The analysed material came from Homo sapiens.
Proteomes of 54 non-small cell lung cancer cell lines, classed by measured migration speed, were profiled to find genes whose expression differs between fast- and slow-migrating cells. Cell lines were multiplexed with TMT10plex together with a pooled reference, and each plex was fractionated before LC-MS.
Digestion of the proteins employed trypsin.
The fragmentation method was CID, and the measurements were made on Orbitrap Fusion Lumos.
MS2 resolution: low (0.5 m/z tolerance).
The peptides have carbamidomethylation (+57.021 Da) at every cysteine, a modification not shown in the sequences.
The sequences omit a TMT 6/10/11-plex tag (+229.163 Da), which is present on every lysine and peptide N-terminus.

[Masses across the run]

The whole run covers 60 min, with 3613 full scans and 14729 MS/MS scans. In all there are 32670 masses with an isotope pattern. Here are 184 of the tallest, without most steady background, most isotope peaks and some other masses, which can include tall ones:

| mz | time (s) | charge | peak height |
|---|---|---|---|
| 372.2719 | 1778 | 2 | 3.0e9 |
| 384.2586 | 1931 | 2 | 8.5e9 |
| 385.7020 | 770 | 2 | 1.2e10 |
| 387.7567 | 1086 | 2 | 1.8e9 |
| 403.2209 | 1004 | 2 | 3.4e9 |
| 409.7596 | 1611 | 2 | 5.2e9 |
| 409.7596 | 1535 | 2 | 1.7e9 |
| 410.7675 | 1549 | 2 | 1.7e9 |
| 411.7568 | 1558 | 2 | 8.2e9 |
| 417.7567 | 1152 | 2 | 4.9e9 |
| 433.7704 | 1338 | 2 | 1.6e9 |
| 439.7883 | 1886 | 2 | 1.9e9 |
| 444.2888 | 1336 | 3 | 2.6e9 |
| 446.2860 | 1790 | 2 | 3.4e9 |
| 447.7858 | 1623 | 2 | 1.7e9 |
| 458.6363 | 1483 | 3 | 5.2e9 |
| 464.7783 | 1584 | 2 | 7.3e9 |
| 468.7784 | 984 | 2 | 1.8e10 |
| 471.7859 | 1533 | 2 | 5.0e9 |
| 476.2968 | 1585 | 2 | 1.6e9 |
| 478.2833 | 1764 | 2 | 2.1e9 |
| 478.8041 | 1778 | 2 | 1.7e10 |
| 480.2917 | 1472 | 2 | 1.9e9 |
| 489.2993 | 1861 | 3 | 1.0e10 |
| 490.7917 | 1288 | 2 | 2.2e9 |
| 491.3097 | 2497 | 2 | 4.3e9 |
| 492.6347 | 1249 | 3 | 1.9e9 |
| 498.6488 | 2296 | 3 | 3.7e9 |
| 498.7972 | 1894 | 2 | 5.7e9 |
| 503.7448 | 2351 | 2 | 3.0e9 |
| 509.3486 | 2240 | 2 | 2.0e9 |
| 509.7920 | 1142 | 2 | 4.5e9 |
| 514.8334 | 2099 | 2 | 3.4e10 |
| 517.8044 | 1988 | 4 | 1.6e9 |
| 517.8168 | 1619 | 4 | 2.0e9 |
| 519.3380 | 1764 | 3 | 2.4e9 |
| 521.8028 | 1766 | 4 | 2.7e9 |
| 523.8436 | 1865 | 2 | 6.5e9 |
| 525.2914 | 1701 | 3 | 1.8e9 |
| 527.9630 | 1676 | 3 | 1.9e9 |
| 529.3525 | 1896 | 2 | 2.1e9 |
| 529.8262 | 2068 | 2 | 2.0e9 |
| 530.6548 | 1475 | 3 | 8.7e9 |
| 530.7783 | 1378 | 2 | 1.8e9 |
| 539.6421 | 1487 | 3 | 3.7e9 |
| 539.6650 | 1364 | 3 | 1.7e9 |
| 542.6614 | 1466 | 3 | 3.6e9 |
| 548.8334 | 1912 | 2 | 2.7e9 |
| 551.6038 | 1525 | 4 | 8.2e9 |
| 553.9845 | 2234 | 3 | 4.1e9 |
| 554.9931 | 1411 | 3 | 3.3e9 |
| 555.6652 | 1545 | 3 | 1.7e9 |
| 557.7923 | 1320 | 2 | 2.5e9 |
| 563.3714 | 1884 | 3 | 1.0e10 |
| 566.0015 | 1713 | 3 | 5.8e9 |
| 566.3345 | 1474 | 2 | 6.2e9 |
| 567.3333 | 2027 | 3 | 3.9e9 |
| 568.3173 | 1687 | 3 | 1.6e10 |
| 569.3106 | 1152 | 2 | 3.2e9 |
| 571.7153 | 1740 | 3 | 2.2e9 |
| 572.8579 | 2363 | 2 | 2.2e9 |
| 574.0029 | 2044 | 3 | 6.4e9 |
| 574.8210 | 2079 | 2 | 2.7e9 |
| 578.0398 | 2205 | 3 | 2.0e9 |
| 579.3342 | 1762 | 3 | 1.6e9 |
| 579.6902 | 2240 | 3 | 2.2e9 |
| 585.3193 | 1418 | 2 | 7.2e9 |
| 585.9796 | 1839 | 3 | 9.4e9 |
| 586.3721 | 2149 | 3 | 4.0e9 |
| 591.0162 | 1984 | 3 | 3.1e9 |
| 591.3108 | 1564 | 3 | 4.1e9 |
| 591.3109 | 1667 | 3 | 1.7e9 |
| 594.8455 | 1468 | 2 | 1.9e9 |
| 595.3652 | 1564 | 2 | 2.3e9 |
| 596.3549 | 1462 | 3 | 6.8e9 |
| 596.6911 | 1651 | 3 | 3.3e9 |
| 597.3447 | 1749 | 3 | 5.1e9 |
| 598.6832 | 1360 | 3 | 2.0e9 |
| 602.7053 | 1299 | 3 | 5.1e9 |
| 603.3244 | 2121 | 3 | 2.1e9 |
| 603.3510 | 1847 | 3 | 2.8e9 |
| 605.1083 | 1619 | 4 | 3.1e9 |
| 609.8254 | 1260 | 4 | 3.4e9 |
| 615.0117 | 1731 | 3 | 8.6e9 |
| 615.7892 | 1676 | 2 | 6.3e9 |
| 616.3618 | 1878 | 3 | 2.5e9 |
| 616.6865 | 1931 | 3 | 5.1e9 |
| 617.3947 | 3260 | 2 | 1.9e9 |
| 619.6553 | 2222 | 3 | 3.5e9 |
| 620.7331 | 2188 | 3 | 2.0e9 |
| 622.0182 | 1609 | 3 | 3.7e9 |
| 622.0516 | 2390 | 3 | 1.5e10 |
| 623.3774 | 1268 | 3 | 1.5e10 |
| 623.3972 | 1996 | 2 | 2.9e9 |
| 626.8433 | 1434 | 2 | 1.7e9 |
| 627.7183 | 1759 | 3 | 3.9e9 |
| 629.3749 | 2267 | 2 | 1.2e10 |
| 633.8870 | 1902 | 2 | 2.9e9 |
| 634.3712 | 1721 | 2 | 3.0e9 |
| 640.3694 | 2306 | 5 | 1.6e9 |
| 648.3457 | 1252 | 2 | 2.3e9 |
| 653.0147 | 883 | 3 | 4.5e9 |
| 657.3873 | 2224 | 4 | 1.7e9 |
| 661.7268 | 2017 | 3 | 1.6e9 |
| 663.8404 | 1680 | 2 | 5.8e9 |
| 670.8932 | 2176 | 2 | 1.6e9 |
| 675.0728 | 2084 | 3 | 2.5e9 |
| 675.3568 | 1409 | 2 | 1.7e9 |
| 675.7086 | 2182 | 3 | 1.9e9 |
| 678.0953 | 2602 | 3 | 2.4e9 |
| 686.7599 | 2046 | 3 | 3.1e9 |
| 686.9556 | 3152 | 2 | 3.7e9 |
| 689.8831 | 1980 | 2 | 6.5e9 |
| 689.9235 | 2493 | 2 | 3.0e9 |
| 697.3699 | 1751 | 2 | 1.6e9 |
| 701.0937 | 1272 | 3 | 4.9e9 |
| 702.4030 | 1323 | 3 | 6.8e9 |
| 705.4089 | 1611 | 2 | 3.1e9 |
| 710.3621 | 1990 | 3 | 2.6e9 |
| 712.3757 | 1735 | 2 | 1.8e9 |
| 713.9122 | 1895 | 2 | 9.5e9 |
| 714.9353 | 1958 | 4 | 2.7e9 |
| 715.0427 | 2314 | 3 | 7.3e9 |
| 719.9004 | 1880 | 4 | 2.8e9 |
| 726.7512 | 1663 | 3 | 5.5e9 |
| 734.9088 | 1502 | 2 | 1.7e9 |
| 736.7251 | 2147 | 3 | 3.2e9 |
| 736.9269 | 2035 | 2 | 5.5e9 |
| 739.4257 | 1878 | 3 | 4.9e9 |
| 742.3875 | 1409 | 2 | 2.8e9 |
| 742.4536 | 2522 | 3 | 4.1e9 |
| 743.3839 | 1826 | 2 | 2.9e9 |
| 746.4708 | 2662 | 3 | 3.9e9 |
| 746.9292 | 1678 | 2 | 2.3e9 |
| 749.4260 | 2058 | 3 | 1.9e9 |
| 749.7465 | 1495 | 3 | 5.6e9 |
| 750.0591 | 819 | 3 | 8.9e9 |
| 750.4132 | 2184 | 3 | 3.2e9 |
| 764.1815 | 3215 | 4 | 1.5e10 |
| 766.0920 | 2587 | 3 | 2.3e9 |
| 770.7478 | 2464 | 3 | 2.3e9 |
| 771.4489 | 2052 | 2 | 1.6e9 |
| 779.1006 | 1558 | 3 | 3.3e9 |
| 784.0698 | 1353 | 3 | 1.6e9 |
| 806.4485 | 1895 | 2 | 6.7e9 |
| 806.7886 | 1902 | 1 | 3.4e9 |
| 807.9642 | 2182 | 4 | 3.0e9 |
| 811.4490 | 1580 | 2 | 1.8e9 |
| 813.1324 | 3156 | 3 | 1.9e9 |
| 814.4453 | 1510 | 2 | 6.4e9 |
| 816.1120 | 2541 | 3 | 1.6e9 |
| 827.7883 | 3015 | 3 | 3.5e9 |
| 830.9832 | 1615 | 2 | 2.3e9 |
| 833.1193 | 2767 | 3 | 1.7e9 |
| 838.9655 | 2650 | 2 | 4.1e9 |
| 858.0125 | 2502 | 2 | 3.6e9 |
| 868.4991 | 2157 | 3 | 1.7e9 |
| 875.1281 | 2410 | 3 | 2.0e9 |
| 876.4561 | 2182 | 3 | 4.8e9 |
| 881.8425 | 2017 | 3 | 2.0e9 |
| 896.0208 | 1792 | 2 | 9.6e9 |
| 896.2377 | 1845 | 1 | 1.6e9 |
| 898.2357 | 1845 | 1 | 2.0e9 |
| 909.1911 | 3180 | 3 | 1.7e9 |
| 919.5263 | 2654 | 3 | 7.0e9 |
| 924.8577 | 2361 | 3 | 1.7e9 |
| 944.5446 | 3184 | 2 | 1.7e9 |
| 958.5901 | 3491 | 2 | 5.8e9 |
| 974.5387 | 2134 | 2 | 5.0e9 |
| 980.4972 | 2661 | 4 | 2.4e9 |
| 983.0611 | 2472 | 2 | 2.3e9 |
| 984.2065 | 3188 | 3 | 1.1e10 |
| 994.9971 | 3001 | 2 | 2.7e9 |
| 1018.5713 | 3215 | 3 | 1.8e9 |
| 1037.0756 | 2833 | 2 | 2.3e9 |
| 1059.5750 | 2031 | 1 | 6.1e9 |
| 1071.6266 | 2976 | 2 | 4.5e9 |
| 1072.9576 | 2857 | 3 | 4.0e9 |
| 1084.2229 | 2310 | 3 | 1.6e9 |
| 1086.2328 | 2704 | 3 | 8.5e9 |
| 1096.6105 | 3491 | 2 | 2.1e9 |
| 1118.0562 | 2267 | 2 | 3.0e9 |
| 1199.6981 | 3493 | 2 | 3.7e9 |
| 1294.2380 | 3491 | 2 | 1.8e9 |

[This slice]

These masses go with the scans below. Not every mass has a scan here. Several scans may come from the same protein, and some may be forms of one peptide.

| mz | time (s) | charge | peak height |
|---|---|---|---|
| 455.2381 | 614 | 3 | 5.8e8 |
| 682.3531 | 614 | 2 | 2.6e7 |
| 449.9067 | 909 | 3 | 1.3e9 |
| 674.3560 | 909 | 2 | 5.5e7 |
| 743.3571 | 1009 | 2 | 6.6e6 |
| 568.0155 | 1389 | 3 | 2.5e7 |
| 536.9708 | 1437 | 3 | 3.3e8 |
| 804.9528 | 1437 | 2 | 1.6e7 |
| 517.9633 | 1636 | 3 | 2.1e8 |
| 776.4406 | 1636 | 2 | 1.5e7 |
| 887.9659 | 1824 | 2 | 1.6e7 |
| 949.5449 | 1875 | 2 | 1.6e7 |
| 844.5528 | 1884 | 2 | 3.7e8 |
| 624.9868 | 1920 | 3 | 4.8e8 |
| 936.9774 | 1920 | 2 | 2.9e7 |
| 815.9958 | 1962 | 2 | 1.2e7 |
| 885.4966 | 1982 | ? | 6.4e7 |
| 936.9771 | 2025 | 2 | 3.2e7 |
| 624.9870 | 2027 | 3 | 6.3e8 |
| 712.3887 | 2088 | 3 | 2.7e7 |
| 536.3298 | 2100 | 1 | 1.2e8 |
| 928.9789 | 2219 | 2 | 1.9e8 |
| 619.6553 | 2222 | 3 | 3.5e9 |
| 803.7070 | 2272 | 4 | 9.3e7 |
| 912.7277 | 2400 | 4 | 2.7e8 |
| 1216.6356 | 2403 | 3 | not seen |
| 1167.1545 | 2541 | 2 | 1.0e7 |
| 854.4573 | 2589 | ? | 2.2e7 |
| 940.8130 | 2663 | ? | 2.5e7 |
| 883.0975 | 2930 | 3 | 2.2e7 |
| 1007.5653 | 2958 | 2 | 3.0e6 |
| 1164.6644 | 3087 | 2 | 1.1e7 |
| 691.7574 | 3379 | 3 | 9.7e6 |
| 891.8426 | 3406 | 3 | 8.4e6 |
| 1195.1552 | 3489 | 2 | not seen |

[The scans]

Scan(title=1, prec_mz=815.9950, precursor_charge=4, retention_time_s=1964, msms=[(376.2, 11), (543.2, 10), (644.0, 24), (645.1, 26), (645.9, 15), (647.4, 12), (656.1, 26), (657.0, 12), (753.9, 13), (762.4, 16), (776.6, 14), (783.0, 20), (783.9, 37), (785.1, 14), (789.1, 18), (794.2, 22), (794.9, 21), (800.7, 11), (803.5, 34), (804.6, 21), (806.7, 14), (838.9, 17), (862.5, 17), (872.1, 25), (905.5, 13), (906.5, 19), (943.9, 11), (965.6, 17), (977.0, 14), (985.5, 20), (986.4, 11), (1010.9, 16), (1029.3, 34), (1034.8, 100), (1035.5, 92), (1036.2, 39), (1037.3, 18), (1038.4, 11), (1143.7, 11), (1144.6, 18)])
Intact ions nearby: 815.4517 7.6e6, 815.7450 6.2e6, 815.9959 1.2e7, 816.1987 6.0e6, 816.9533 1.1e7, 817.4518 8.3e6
Assignments: y1 376.2, y4 647.4, y6 803.5, y12(2+) 965.6, b3 543.2, b18(3+) 872.1, y6 isotope 804.6
Assignment: TVIIEQSWGSPKVTKDGVTVAK isolated at M+1 [near certain, 98%]

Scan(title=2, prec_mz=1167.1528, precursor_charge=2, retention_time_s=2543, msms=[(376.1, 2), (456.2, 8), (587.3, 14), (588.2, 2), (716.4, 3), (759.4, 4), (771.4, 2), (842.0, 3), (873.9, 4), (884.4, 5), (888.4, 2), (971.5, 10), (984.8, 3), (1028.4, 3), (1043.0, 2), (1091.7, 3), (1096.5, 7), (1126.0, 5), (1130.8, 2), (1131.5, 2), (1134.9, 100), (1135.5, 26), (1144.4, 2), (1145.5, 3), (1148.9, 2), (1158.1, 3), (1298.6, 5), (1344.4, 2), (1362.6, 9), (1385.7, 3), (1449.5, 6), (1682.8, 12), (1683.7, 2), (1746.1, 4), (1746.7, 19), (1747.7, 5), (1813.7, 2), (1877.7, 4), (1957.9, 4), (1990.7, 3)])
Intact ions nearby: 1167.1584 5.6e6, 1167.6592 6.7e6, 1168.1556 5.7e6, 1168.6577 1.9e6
Assignments: y1 376.1, y5 759.4, y6 888.4, y10 1362.6, y11 1449.5, y14 1746.7, y14(2+) 873.9, y15 1877.7, b2 456.2, b3 587.3, b5 771.4, b6 884.4, b7 971.5, b16 1957.9, y11-18(2+) 716.4, b10-18 1298.6, parent-18(2+) 1158.1, y14 isotope 1747.7
Assignment: ILMPSLSPTM(ox)EEGNIVK [near certain, 98%]

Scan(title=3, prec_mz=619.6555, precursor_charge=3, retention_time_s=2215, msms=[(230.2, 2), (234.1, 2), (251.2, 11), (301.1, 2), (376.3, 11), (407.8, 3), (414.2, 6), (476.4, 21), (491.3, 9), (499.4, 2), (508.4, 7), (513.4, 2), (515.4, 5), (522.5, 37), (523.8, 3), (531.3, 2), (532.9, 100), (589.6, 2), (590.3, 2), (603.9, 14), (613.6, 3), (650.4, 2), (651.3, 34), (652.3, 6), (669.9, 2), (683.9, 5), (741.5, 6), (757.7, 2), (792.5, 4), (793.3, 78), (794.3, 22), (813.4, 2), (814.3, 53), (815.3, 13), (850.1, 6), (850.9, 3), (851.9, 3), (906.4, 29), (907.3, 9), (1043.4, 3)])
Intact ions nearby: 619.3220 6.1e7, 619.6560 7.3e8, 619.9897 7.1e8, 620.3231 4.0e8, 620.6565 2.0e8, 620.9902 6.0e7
Assignments: y1 376.3, y2 491.3, y3 651.3, y4 814.3, y4(2+) 407.8, y5(2+) 476.4, y6(2+) 532.9, y10(2+) 757.7, b3 531.3, b5 793.3, b6 906.4, b7 1043.4, b7(2+) 522.5, b8(2+) 603.9, b9(2+) 683.9, b10(2+) 741.5, y6-18(2+) 523.8, parent-18(3+) 613.6, y3 isotope 652.3, b5 isotope 794.3, y4 isotope 815.3, b6 isotope 907.3
Assignment: LGMFDLHYCDK [near certain, 99%]

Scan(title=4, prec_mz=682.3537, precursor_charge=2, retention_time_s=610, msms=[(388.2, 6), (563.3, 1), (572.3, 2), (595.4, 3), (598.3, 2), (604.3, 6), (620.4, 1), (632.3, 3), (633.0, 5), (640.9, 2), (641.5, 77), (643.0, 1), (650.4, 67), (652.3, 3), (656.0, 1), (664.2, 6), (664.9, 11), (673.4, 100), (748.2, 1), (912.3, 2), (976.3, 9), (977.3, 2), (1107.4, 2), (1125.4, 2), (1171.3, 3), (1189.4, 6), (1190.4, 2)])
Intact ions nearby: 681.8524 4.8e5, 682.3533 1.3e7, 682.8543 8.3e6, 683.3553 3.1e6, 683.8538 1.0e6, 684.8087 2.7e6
Assignments: y3 388.2, b5 748.2, b7 976.3, b9 1189.4, b9(2+) 595.4, b9-18 1171.3, parent-18(2+) 673.4, b7 isotope 977.3, b9 isotope 1190.4
Assignment: ANGM(ox)ELDGRR [very likely, 90%]

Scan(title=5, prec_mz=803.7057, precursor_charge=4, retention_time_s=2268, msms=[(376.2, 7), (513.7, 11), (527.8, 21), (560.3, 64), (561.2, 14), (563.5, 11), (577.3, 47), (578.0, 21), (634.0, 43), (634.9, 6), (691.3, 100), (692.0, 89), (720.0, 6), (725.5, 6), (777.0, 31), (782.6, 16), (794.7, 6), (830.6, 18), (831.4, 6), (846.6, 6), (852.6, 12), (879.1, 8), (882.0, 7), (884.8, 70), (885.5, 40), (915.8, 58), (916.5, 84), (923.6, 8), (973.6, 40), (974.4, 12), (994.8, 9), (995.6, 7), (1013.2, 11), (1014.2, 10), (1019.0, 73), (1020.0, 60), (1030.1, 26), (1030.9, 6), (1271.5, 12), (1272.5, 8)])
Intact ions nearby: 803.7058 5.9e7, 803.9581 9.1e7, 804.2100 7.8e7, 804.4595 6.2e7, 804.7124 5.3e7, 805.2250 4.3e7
Assignments: none made
Assignment: unidentified

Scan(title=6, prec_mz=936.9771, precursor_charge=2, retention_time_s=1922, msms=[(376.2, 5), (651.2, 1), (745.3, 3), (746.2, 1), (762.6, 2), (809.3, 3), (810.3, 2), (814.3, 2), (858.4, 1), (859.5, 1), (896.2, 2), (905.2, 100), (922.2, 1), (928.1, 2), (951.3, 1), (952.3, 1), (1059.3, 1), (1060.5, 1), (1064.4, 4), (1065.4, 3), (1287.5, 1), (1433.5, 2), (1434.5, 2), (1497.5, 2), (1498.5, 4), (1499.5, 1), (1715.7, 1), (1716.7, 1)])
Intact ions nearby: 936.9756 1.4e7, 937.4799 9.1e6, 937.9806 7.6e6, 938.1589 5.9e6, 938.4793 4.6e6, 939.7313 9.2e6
Compared with scan 3, the neutral mass is about 15.99 Da heavier. Recurring here: scan 3's y1, y3 and y4. Shifted by that mass: that scan's b5 to 809.3, b7 to 1059.3.
Assignments: y1 376.2, y3 651.2, y4 814.3, y6 1064.4, b5 809.3, b7 1059.3, b10 1497.5, b6-17 905.2, y6 isotope 1065.4
Assignment: LGM(ox)FDLHYCDK [very likely, 90%]

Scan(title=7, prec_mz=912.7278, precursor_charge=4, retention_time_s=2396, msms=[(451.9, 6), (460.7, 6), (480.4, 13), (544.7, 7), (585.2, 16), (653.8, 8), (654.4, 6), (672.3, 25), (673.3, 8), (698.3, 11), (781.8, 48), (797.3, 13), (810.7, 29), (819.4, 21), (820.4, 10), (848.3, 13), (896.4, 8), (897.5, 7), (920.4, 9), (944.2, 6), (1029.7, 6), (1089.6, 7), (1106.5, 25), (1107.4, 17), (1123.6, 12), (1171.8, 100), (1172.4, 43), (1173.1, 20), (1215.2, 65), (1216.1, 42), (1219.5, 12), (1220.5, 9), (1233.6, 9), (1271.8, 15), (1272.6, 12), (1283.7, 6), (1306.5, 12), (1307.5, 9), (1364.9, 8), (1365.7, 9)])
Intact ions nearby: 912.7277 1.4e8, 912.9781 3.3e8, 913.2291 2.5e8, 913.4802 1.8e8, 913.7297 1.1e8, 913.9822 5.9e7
Assignments: y5 585.2, y6 698.3, y7 797.3, y8 896.4, y19(2+) 1171.8, y19(3+) 781.8, y20(2+) 1215.2, y20(3+) 810.7, y21(2+) 1271.8, y21(3+) 848.3, y23(2+) 1364.9, b5 672.3, b6 819.4, b7 920.4, b7(2+) 460.7, b9 1106.5, b10 1219.5, b11 1306.5, b11(2+) 653.8, b20(2+) 1233.6, b21(2+) 1283.7, b5 isotope 673.3, b6 isotope 820.4, b9 isotope 1107.4, b10 isotope 1220.5, b11 isotope 1307.5
Assignment: VTNGAFTGEISPGMIKDCGATWVVLGHSER [near certain, 99%]

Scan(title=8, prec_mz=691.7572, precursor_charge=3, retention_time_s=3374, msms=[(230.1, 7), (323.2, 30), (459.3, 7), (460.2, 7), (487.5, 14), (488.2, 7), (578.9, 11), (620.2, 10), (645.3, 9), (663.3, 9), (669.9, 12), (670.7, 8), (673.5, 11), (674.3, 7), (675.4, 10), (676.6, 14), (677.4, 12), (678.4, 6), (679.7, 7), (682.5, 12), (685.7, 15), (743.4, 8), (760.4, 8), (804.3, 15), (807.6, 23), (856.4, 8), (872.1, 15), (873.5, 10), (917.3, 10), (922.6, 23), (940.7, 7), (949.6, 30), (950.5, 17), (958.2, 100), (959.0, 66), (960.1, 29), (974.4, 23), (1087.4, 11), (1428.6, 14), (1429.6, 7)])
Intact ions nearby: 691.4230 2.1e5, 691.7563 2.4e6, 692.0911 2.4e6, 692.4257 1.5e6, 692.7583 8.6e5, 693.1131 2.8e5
Assignments: y3 645.3, y3(2+) 323.2, y4 760.4, y5 873.5, y8(2+) 578.9, y12(2+) 807.6, y13(2+) 872.1, b2 460.2, b3 620.2, b5 804.3, b6 917.3, b6(2+) 459.3, b7 974.4, b7(2+) 487.5, b8 1087.4, b11 1428.6, y4-17 743.4, y5-17 856.4, a4 663.3, parent-18(3+) 685.7, b11 isotope 1429.6
Assignment: TECALLGLLLDLKR [near certain, 99%]

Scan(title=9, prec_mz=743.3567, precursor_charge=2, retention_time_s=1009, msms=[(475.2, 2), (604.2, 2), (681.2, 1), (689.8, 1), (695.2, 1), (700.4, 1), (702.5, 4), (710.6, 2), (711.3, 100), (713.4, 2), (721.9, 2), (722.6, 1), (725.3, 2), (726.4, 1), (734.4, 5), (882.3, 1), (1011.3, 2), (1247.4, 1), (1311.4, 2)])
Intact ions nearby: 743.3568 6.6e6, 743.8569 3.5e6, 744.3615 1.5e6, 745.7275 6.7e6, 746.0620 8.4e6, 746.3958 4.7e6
Assignments: y3 475.2, y4 604.2, b6 882.3, a5 725.3, parent-18(2+) 734.4
Assignment: TFGM(ox)AEEYHR [very likely, 90%]

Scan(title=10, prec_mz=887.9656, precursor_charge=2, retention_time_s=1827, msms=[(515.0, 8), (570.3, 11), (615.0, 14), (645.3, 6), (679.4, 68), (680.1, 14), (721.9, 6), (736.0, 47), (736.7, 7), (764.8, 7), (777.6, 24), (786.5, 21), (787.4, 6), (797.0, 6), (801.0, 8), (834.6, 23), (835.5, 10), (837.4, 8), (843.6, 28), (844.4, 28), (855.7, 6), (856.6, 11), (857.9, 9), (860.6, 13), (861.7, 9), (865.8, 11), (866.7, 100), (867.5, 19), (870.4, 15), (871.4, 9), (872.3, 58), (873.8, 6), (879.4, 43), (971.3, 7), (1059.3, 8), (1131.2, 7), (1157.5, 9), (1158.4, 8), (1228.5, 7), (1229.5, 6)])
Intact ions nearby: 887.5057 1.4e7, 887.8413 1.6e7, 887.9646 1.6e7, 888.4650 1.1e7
Assignments: none made
Assignment: unassigned

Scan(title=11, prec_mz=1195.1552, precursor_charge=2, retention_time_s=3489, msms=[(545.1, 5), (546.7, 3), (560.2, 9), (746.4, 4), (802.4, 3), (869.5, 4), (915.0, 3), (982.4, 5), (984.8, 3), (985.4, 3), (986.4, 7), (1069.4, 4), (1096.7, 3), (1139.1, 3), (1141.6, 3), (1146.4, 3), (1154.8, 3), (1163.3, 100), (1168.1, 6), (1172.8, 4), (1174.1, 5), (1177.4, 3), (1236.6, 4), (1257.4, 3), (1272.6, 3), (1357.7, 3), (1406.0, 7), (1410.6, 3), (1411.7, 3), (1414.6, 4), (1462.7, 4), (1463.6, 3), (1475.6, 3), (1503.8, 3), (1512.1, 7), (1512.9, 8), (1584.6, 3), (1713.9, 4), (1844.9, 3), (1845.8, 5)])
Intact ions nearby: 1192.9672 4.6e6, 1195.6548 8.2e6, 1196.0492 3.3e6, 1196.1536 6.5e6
Assignments: y5 746.4, y14 1844.9, b3 545.1, b5 802.4, b7 986.4
Assignment: TVDWALAEYM(ox)AFGSLLK [very likely, 90%]

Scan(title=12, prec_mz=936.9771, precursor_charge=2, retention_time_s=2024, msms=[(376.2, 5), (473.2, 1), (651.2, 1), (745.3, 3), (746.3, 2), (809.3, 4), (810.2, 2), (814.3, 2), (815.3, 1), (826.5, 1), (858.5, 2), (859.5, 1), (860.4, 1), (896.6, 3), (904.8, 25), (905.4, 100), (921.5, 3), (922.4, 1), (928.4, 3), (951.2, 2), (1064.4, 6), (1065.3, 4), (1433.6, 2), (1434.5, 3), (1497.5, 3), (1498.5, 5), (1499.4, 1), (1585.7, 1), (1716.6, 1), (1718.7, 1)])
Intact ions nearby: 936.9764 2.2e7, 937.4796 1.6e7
The same precursor as scan 6, but 2 min later. The peaks in common include that scan's b5, b10, y1, y3, y4 and y6.
Assignments: y1 376.2, y3 651.2, y4 814.3, y6 1064.4, b5 809.3, b6 922.4, b10 1497.5, y2-18 473.2, b6-17 905.4, b5 isotope 810.2, y6 isotope 1065.3
Assignment: LGM(ox)FDLHYCDK [near certain, 99%]

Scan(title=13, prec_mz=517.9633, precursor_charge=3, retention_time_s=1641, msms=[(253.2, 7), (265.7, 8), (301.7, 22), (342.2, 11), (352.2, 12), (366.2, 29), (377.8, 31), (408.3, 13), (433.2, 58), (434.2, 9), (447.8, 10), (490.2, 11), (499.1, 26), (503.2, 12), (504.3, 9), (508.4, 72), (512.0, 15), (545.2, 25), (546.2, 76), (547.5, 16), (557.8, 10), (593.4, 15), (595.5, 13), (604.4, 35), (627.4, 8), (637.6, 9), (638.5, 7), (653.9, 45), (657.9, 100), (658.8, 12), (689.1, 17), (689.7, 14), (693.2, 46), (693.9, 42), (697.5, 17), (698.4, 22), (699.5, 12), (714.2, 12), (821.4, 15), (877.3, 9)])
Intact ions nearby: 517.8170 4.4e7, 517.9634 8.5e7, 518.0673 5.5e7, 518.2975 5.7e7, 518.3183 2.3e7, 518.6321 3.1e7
Assignments: y5 545.2, y7 821.4, b3(2+) 301.7, b4(2+) 366.2, b5(2+) 447.8, b8(2+) 604.4, b9(2+) 653.9, b10(2+) 689.7, b4-17 714.2, parent-18(3+) 512.0
Assignment: TRDEYLSLVAR [near certain, 99%]

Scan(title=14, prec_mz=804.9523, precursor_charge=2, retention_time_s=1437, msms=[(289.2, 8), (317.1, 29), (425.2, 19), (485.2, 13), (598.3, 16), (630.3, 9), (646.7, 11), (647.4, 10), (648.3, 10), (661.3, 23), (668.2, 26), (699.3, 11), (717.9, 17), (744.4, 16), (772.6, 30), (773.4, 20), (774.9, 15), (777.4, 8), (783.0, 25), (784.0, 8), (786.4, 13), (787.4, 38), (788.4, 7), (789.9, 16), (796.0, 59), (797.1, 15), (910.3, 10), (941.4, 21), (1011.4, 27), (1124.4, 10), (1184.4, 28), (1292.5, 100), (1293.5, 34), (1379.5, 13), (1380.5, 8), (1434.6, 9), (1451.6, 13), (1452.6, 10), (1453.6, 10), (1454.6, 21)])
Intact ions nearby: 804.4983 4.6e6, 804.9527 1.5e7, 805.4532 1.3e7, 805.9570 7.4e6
Assignments: y3 425.2, y5 668.2, y7 910.3, y8 1011.4, y9 1124.4, y11 1292.5, y11(2+) 646.7, b1 317.1, b3 485.2, b4 598.3, b5 699.3, b7 941.4, b9 1184.4, b10(2+) 661.3, b11 1434.6, b11(2+) 717.9, a1 289.2, parent-18(2+) 796.0, y11 isotope 1293.5
Assignment: SPALTIENEHIR [near certain, 99%]

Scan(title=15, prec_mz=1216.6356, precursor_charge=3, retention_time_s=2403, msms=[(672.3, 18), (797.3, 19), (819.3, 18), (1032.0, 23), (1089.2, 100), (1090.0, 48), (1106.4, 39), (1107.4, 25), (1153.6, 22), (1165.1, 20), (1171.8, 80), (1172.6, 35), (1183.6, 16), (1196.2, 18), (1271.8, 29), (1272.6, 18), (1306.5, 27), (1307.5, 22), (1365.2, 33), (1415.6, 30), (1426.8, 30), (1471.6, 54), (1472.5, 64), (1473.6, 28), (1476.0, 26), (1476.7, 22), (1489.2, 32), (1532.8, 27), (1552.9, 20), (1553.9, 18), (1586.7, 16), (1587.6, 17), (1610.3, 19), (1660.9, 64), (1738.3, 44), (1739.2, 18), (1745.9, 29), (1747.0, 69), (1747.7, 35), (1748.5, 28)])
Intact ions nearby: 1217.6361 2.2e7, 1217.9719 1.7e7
Same neutral mass as scan 7, in a different charge state and at about the same time. Shared peaks include that scan's b5, b6, b9, b11, y7, y19(2+) and y21(2+).
Assignments: y7 797.3, y10 1183.6, y13 1471.6, y14 1586.7, y19(2+) 1171.8, y21(2+) 1271.8, y24(2+) 1415.6, y25(2+) 1489.2, y27(2+) 1552.9, y28(2+) 1610.3, b5 672.3, b6 819.3, b9 1106.4, b11 1306.5, b16(2+) 1032.0, b17(2+) 1089.2, b24(2+) 1476.0, b25(2+) 1532.8, b9 isotope 1107.4, b11 isotope 1307.5, y14 isotope 1587.6
Assignment: VTNGAFTGEISPGMIKDCGATWVVLGHSER [very likely, 90%]

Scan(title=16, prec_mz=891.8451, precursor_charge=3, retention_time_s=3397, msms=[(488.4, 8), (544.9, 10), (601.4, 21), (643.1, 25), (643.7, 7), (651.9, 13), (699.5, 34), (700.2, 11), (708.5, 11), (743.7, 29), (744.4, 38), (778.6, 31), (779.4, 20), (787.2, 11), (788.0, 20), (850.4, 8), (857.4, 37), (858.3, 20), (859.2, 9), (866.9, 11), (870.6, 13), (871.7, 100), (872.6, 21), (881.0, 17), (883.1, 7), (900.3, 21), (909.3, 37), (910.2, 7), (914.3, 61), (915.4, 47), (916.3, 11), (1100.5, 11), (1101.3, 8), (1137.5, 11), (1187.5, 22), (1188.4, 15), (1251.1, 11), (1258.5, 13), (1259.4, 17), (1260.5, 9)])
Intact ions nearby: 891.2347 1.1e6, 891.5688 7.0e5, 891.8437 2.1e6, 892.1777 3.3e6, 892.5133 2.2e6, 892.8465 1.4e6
Assignments: y7 857.4, y8 914.3, y9 1100.5, y10 1187.5, y11 1258.5, y15(2+) 850.4, b7(2+) 488.4, b8(2+) 544.9, b9(2+) 601.4, b10(2+) 651.9, b11(2+) 708.5, b12(2+) 744.4, b13(2+) 787.2, b15(2+) 909.3, b19(2+) 1137.5, b11-18(2+) 699.5, b13-18(2+) 778.6, y7 isotope 858.3, y9 isotope 1101.3, y10 isotope 1188.4
Assignment: DLPPSVHLLTLASWGPEMVLLR [very likely, 90%]

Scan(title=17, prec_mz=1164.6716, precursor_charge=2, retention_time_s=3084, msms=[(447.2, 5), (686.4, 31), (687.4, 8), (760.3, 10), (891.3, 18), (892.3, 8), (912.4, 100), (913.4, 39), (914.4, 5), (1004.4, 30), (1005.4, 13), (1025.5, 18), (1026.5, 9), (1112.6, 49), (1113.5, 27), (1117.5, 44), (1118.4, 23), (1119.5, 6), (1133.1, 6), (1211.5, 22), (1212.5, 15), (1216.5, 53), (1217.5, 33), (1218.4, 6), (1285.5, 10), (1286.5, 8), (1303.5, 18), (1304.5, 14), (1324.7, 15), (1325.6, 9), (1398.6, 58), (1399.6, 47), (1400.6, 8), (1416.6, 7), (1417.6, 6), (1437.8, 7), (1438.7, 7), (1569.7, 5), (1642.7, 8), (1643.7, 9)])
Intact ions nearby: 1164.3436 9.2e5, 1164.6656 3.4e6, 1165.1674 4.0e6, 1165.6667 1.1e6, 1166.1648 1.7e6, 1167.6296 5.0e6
Assignments: y2 447.2, y5 686.4, y7 912.4, y8 1025.5, y9 1112.6, y10 1211.5, y11 1324.7, y12 1437.8, b5 760.3, b6 891.3, b7 1004.4, b8 1117.5, b9 1216.5, b10 1303.5, b11 1416.6, b13 1642.7, b10-18 1285.5, b11-18 1398.6, y5 isotope 687.4, b6 isotope 892.3, y7 isotope 913.4, b7 isotope 1005.4, y8 isotope 1026.5, y9 isotope 1113.5, b8 isotope 1118.4, y10 isotope 1212.5, b9 isotope 1217.5, b10-18 isotope 1286.5, b10 isotope 1304.5, y11 isotope 1325.6, b11-18 isotope 1399.6, b11 isotope 1417.6, y12 isotope 1438.7, b13 isotope 1643.7
Assignment: ACEGLMLLVSLPEPAAAK [very likely, 90%]

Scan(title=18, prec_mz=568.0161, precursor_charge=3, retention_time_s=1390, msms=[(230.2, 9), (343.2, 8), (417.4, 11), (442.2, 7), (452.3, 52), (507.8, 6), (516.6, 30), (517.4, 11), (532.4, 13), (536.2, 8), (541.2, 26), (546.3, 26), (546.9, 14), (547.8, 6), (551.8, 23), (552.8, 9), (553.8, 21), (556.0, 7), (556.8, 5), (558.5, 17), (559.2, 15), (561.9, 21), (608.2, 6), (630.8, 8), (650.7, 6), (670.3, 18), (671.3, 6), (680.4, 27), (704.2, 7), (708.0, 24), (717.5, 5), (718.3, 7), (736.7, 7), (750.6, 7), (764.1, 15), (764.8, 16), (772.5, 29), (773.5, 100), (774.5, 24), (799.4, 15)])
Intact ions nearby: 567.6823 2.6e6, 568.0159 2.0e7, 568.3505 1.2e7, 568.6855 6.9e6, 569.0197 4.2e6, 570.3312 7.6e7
Assignments: y6(2+) 452.3, y7(2+) 516.6, y9(2+) 630.8, y10(2+) 680.4, b1 343.2, b2 442.2, b3 541.2, b4 670.3, b5 799.4, b8(2+) 650.7, b9(2+) 708.0, b10(2+) 764.8, y7-18(2+) 507.8, b4 isotope 671.3
Assignment: IVVEEGSKNIR [near certain, 99%]

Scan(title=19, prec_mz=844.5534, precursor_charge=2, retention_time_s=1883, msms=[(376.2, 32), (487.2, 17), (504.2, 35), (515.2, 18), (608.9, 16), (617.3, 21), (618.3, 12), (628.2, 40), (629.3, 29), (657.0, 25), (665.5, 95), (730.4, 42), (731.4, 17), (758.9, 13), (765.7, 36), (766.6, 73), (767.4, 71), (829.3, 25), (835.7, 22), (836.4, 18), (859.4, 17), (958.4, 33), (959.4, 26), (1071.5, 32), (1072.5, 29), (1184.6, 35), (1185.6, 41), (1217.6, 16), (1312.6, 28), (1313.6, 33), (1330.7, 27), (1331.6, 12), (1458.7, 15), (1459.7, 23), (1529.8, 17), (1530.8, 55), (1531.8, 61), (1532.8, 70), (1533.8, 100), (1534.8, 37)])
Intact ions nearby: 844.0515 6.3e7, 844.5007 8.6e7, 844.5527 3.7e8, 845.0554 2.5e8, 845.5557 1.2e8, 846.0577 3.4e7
Assignments: y1 376.2, y2 504.2, y3 617.3, y4 730.4, y5 859.4, y6(2+) 608.9, y7(2+) 665.5, b3 829.3, b4 958.4, b5 1071.5, b6 1184.6, b7 1312.6, y2-17 487.2, parent-18(2+) 835.7, parent-17(2+) 836.4, y4 isotope 731.4, b4 isotope 959.4
Assignment: ELKELIQK [toss-up, 45%]; or ELKELLQK [toss-up, 45%]
I/L variants: identical fragment masses.

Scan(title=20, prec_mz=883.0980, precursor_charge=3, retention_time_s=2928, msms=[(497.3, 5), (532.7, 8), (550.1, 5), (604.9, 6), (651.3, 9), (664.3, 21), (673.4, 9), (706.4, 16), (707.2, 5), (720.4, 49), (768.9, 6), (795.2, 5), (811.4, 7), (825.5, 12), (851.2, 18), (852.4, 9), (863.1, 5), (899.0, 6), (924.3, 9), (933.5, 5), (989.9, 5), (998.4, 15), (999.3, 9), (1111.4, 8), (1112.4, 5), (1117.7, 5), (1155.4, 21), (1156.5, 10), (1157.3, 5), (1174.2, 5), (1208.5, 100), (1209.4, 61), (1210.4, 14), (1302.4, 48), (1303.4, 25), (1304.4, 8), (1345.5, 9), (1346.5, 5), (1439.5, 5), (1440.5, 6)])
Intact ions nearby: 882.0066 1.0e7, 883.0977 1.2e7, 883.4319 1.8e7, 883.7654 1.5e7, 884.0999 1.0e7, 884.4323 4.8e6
Assignments: y5 550.1, y6 651.3, y8 851.2, y9 998.4, y10 1111.4, y11 1208.5, y11(2+) 604.9, y12 1345.5, y12(2+) 673.4, y20(2+) 1174.2, b5 795.2, b6 924.3, b8 1155.4, b9 1302.4, b10 1439.5, b10(2+) 720.4, b11(2+) 768.9, b12(2+) 825.5, b13(2+) 899.0, b14-18(2+) 933.5, b15-18(2+) 989.9, b4 or y12-18(2+) 664.3, y8 isotope 852.4, y9 isotope 999.3, b8 isotope 1156.5, y11 isotope 1209.4, b9 isotope 1303.4, y12 isotope 1346.5, b10 isotope 1440.5
Assignment: ALYSMECAFHPLFSLTSGACR [near certain, 99%]

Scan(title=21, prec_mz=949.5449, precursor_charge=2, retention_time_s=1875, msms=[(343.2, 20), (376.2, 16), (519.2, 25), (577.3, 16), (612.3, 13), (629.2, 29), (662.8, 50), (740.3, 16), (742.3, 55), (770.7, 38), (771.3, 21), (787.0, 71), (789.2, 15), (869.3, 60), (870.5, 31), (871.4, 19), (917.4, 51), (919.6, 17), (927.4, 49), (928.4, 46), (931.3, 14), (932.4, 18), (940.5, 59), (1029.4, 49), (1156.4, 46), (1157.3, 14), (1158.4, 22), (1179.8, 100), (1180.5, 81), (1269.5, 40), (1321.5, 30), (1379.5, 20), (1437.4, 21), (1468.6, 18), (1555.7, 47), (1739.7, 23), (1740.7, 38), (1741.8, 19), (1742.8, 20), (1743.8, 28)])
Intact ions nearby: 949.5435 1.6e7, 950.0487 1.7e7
Assignments: y1 376.2, y3 629.2, y4 742.3, y5 871.4, y6 928.4, y7 1029.4, y8 1158.4, y9 1321.5, y10 1468.6, y11 1555.7, b1 343.2, b3 577.3, b4 740.3, b5 869.3, b8 1156.4, b9 1269.5, y3-17 612.3, parent-18(2+) 940.5, b5 isotope 870.5, b8 isotope 1157.3
Assignment: LSFYETGEIPRK [near certain, 99%]

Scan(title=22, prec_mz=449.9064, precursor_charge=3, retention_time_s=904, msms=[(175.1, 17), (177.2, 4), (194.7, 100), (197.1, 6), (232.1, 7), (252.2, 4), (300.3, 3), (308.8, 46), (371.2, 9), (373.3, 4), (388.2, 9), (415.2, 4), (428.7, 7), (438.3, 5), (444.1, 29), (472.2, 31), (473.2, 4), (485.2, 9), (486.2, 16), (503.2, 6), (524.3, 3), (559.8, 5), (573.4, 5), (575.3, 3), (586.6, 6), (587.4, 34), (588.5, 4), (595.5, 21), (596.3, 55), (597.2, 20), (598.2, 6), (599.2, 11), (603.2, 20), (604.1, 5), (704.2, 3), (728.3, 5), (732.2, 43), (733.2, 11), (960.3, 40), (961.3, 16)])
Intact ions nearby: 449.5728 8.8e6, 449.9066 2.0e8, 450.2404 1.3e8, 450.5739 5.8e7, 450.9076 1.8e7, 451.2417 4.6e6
Relative to scan 4, this peptide measures about 16.00 Da lighter. Recurring here: scan 4's y3. Shifted by that mass, divided by the ion's charge: that scan's b5 to 732.2, b7 to 960.3, b9(2+) to 587.4.
Assignments: y1 175.1, y3 388.2, y3(2+) 194.7, y4 503.2, y4(2+) 252.2, y5(2+) 308.8, y6(2+) 373.3, y9(2+) 524.3, b2 415.2, b3 472.2, b4 603.2, b5 732.2, b7 960.3, b9(2+) 587.4, y3-17 371.2, y4-18 485.2, y4-17 486.2, y5-17 599.2, y6-17 728.3, a4 575.3, parent-18(3+) 444.1, b3 isotope 473.2, b4 isotope 604.1, b5 isotope 733.2, b7 isotope 961.3
Assignment: ANGMELDGRR [near certain, 99%]

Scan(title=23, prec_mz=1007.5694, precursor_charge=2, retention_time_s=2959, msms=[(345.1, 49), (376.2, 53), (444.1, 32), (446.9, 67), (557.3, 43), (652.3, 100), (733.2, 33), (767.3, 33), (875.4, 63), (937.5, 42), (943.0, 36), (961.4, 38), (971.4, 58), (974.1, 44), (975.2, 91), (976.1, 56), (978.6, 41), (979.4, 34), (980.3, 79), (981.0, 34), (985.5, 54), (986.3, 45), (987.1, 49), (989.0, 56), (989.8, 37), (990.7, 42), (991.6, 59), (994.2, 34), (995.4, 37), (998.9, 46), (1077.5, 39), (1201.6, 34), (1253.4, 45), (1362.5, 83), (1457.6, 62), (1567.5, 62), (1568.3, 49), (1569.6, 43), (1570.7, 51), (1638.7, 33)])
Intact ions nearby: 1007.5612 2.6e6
Assignments: y1 376.2, y3 652.3, y4 767.3, y6 937.5, y9 1253.4, y11 1457.6, y12 1570.7, b1 345.1, b2 444.1, b3 557.3, b6 875.4, b8 1077.5, b11 1362.5, b13 1638.7
Assignment: DVIGFNMAGLDYLK [very likely, 90%]

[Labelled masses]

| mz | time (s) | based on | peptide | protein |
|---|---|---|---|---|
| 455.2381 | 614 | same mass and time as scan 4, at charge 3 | ANGM(ox)ELDGRR | TRA2B (or a close relative) |
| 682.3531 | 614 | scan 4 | ANGM(ox)ELDGRR | TRA2B (or a close relative) |
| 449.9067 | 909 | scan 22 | ANGMELDGRR | TRA2B (or a close relative) |
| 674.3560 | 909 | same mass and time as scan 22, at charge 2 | ANGMELDGRR | TRA2B (or a close relative) |
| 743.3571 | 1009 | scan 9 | TFGM(ox)AEEYHR | NUP93 |
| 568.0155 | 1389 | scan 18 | IVVEEGSKNIR | PDHX |
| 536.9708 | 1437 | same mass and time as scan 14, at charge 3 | SPALTIENEHIR | MAN2B1 |
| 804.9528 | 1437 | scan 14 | SPALTIENEHIR | MAN2B1 |
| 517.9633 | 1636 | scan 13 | TRDEYLSLVAR | MED15 |
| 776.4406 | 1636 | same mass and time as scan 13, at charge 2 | TRDEYLSLVAR | MED15 |
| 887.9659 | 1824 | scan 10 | unknown | - |
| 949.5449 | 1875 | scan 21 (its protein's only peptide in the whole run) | LSFYETGEIPRK | NOP56 (rests on one peptide) |
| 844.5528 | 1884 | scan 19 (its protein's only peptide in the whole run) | ELKELIQK (I or L uncertain) | S100A6 (or a close relative) (rests on one peptide) |
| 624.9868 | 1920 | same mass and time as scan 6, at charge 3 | LGM(ox)FDLHYCDK | SERPINA1 of Bos taurus, a contaminant |
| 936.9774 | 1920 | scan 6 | LGM(ox)FDLHYCDK | SERPINA1 of Bos taurus, a contaminant |
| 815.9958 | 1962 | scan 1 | TVIIEQSWGSPKVTKDGVTVAK isolated at M+1 | HSPD1 |
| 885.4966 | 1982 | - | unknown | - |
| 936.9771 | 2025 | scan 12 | LGM(ox)FDLHYCDK | SERPINA1 of Bos taurus, a contaminant |
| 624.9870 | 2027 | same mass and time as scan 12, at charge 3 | LGM(ox)FDLHYCDK | SERPINA1 of Bos taurus, a contaminant |
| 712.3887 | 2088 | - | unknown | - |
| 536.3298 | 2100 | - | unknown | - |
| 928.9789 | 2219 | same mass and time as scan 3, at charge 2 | LGMFDLHYCDK | SERPINA1 of Bos taurus, a contaminant |
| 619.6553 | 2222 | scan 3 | LGMFDLHYCDK | SERPINA1 of Bos taurus, a contaminant |
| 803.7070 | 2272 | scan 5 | unknown | - |
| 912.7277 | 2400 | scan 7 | VTNGAFTGEISPGMIKDCGATWVVLGHSER | TPI1 |
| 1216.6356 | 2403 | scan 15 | VTNGAFTGEISPGMIKDCGATWVVLGHSER | TPI1 |
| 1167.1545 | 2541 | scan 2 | ILMPSLSPTM(ox)EEGNIVK | PDHX |
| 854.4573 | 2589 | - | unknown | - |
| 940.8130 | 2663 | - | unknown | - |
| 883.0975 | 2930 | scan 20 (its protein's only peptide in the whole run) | ALYSMECAFHPLFSLTSGACR | TCF25 (rests on one peptide) |
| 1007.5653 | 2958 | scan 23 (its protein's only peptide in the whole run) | DVIGFNMAGLDYLK | WDR3 (rests on one peptide) |
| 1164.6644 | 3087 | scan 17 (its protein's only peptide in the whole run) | ACEGLMLLVSLPEPAAAK | FHIP2A (rests on one peptide) |
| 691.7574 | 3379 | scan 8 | TECALLGLLLDLKR | ATP2B1 |
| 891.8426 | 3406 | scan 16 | DLPPSVHLLTLASWGPEMVLLR | MAN2B1 |
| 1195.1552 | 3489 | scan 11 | TVDWALAEYM(ox)AFGSLLK | OGDH (or a close relative) |

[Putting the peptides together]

- Scans 2 and 18: 2 peptides of Pyruvate dehydrogenase protein X component, mitochondrial (PDHX, O00330). These scans cover residues 59-75 and 113-123 of its 501 residues.
- Scans 14 and 16: 2 peptides of Lysosomal alpha-mannosidase (MAN2B1, O00754). These scans cover residues 602-613 and 895-916 of its 1011 residues.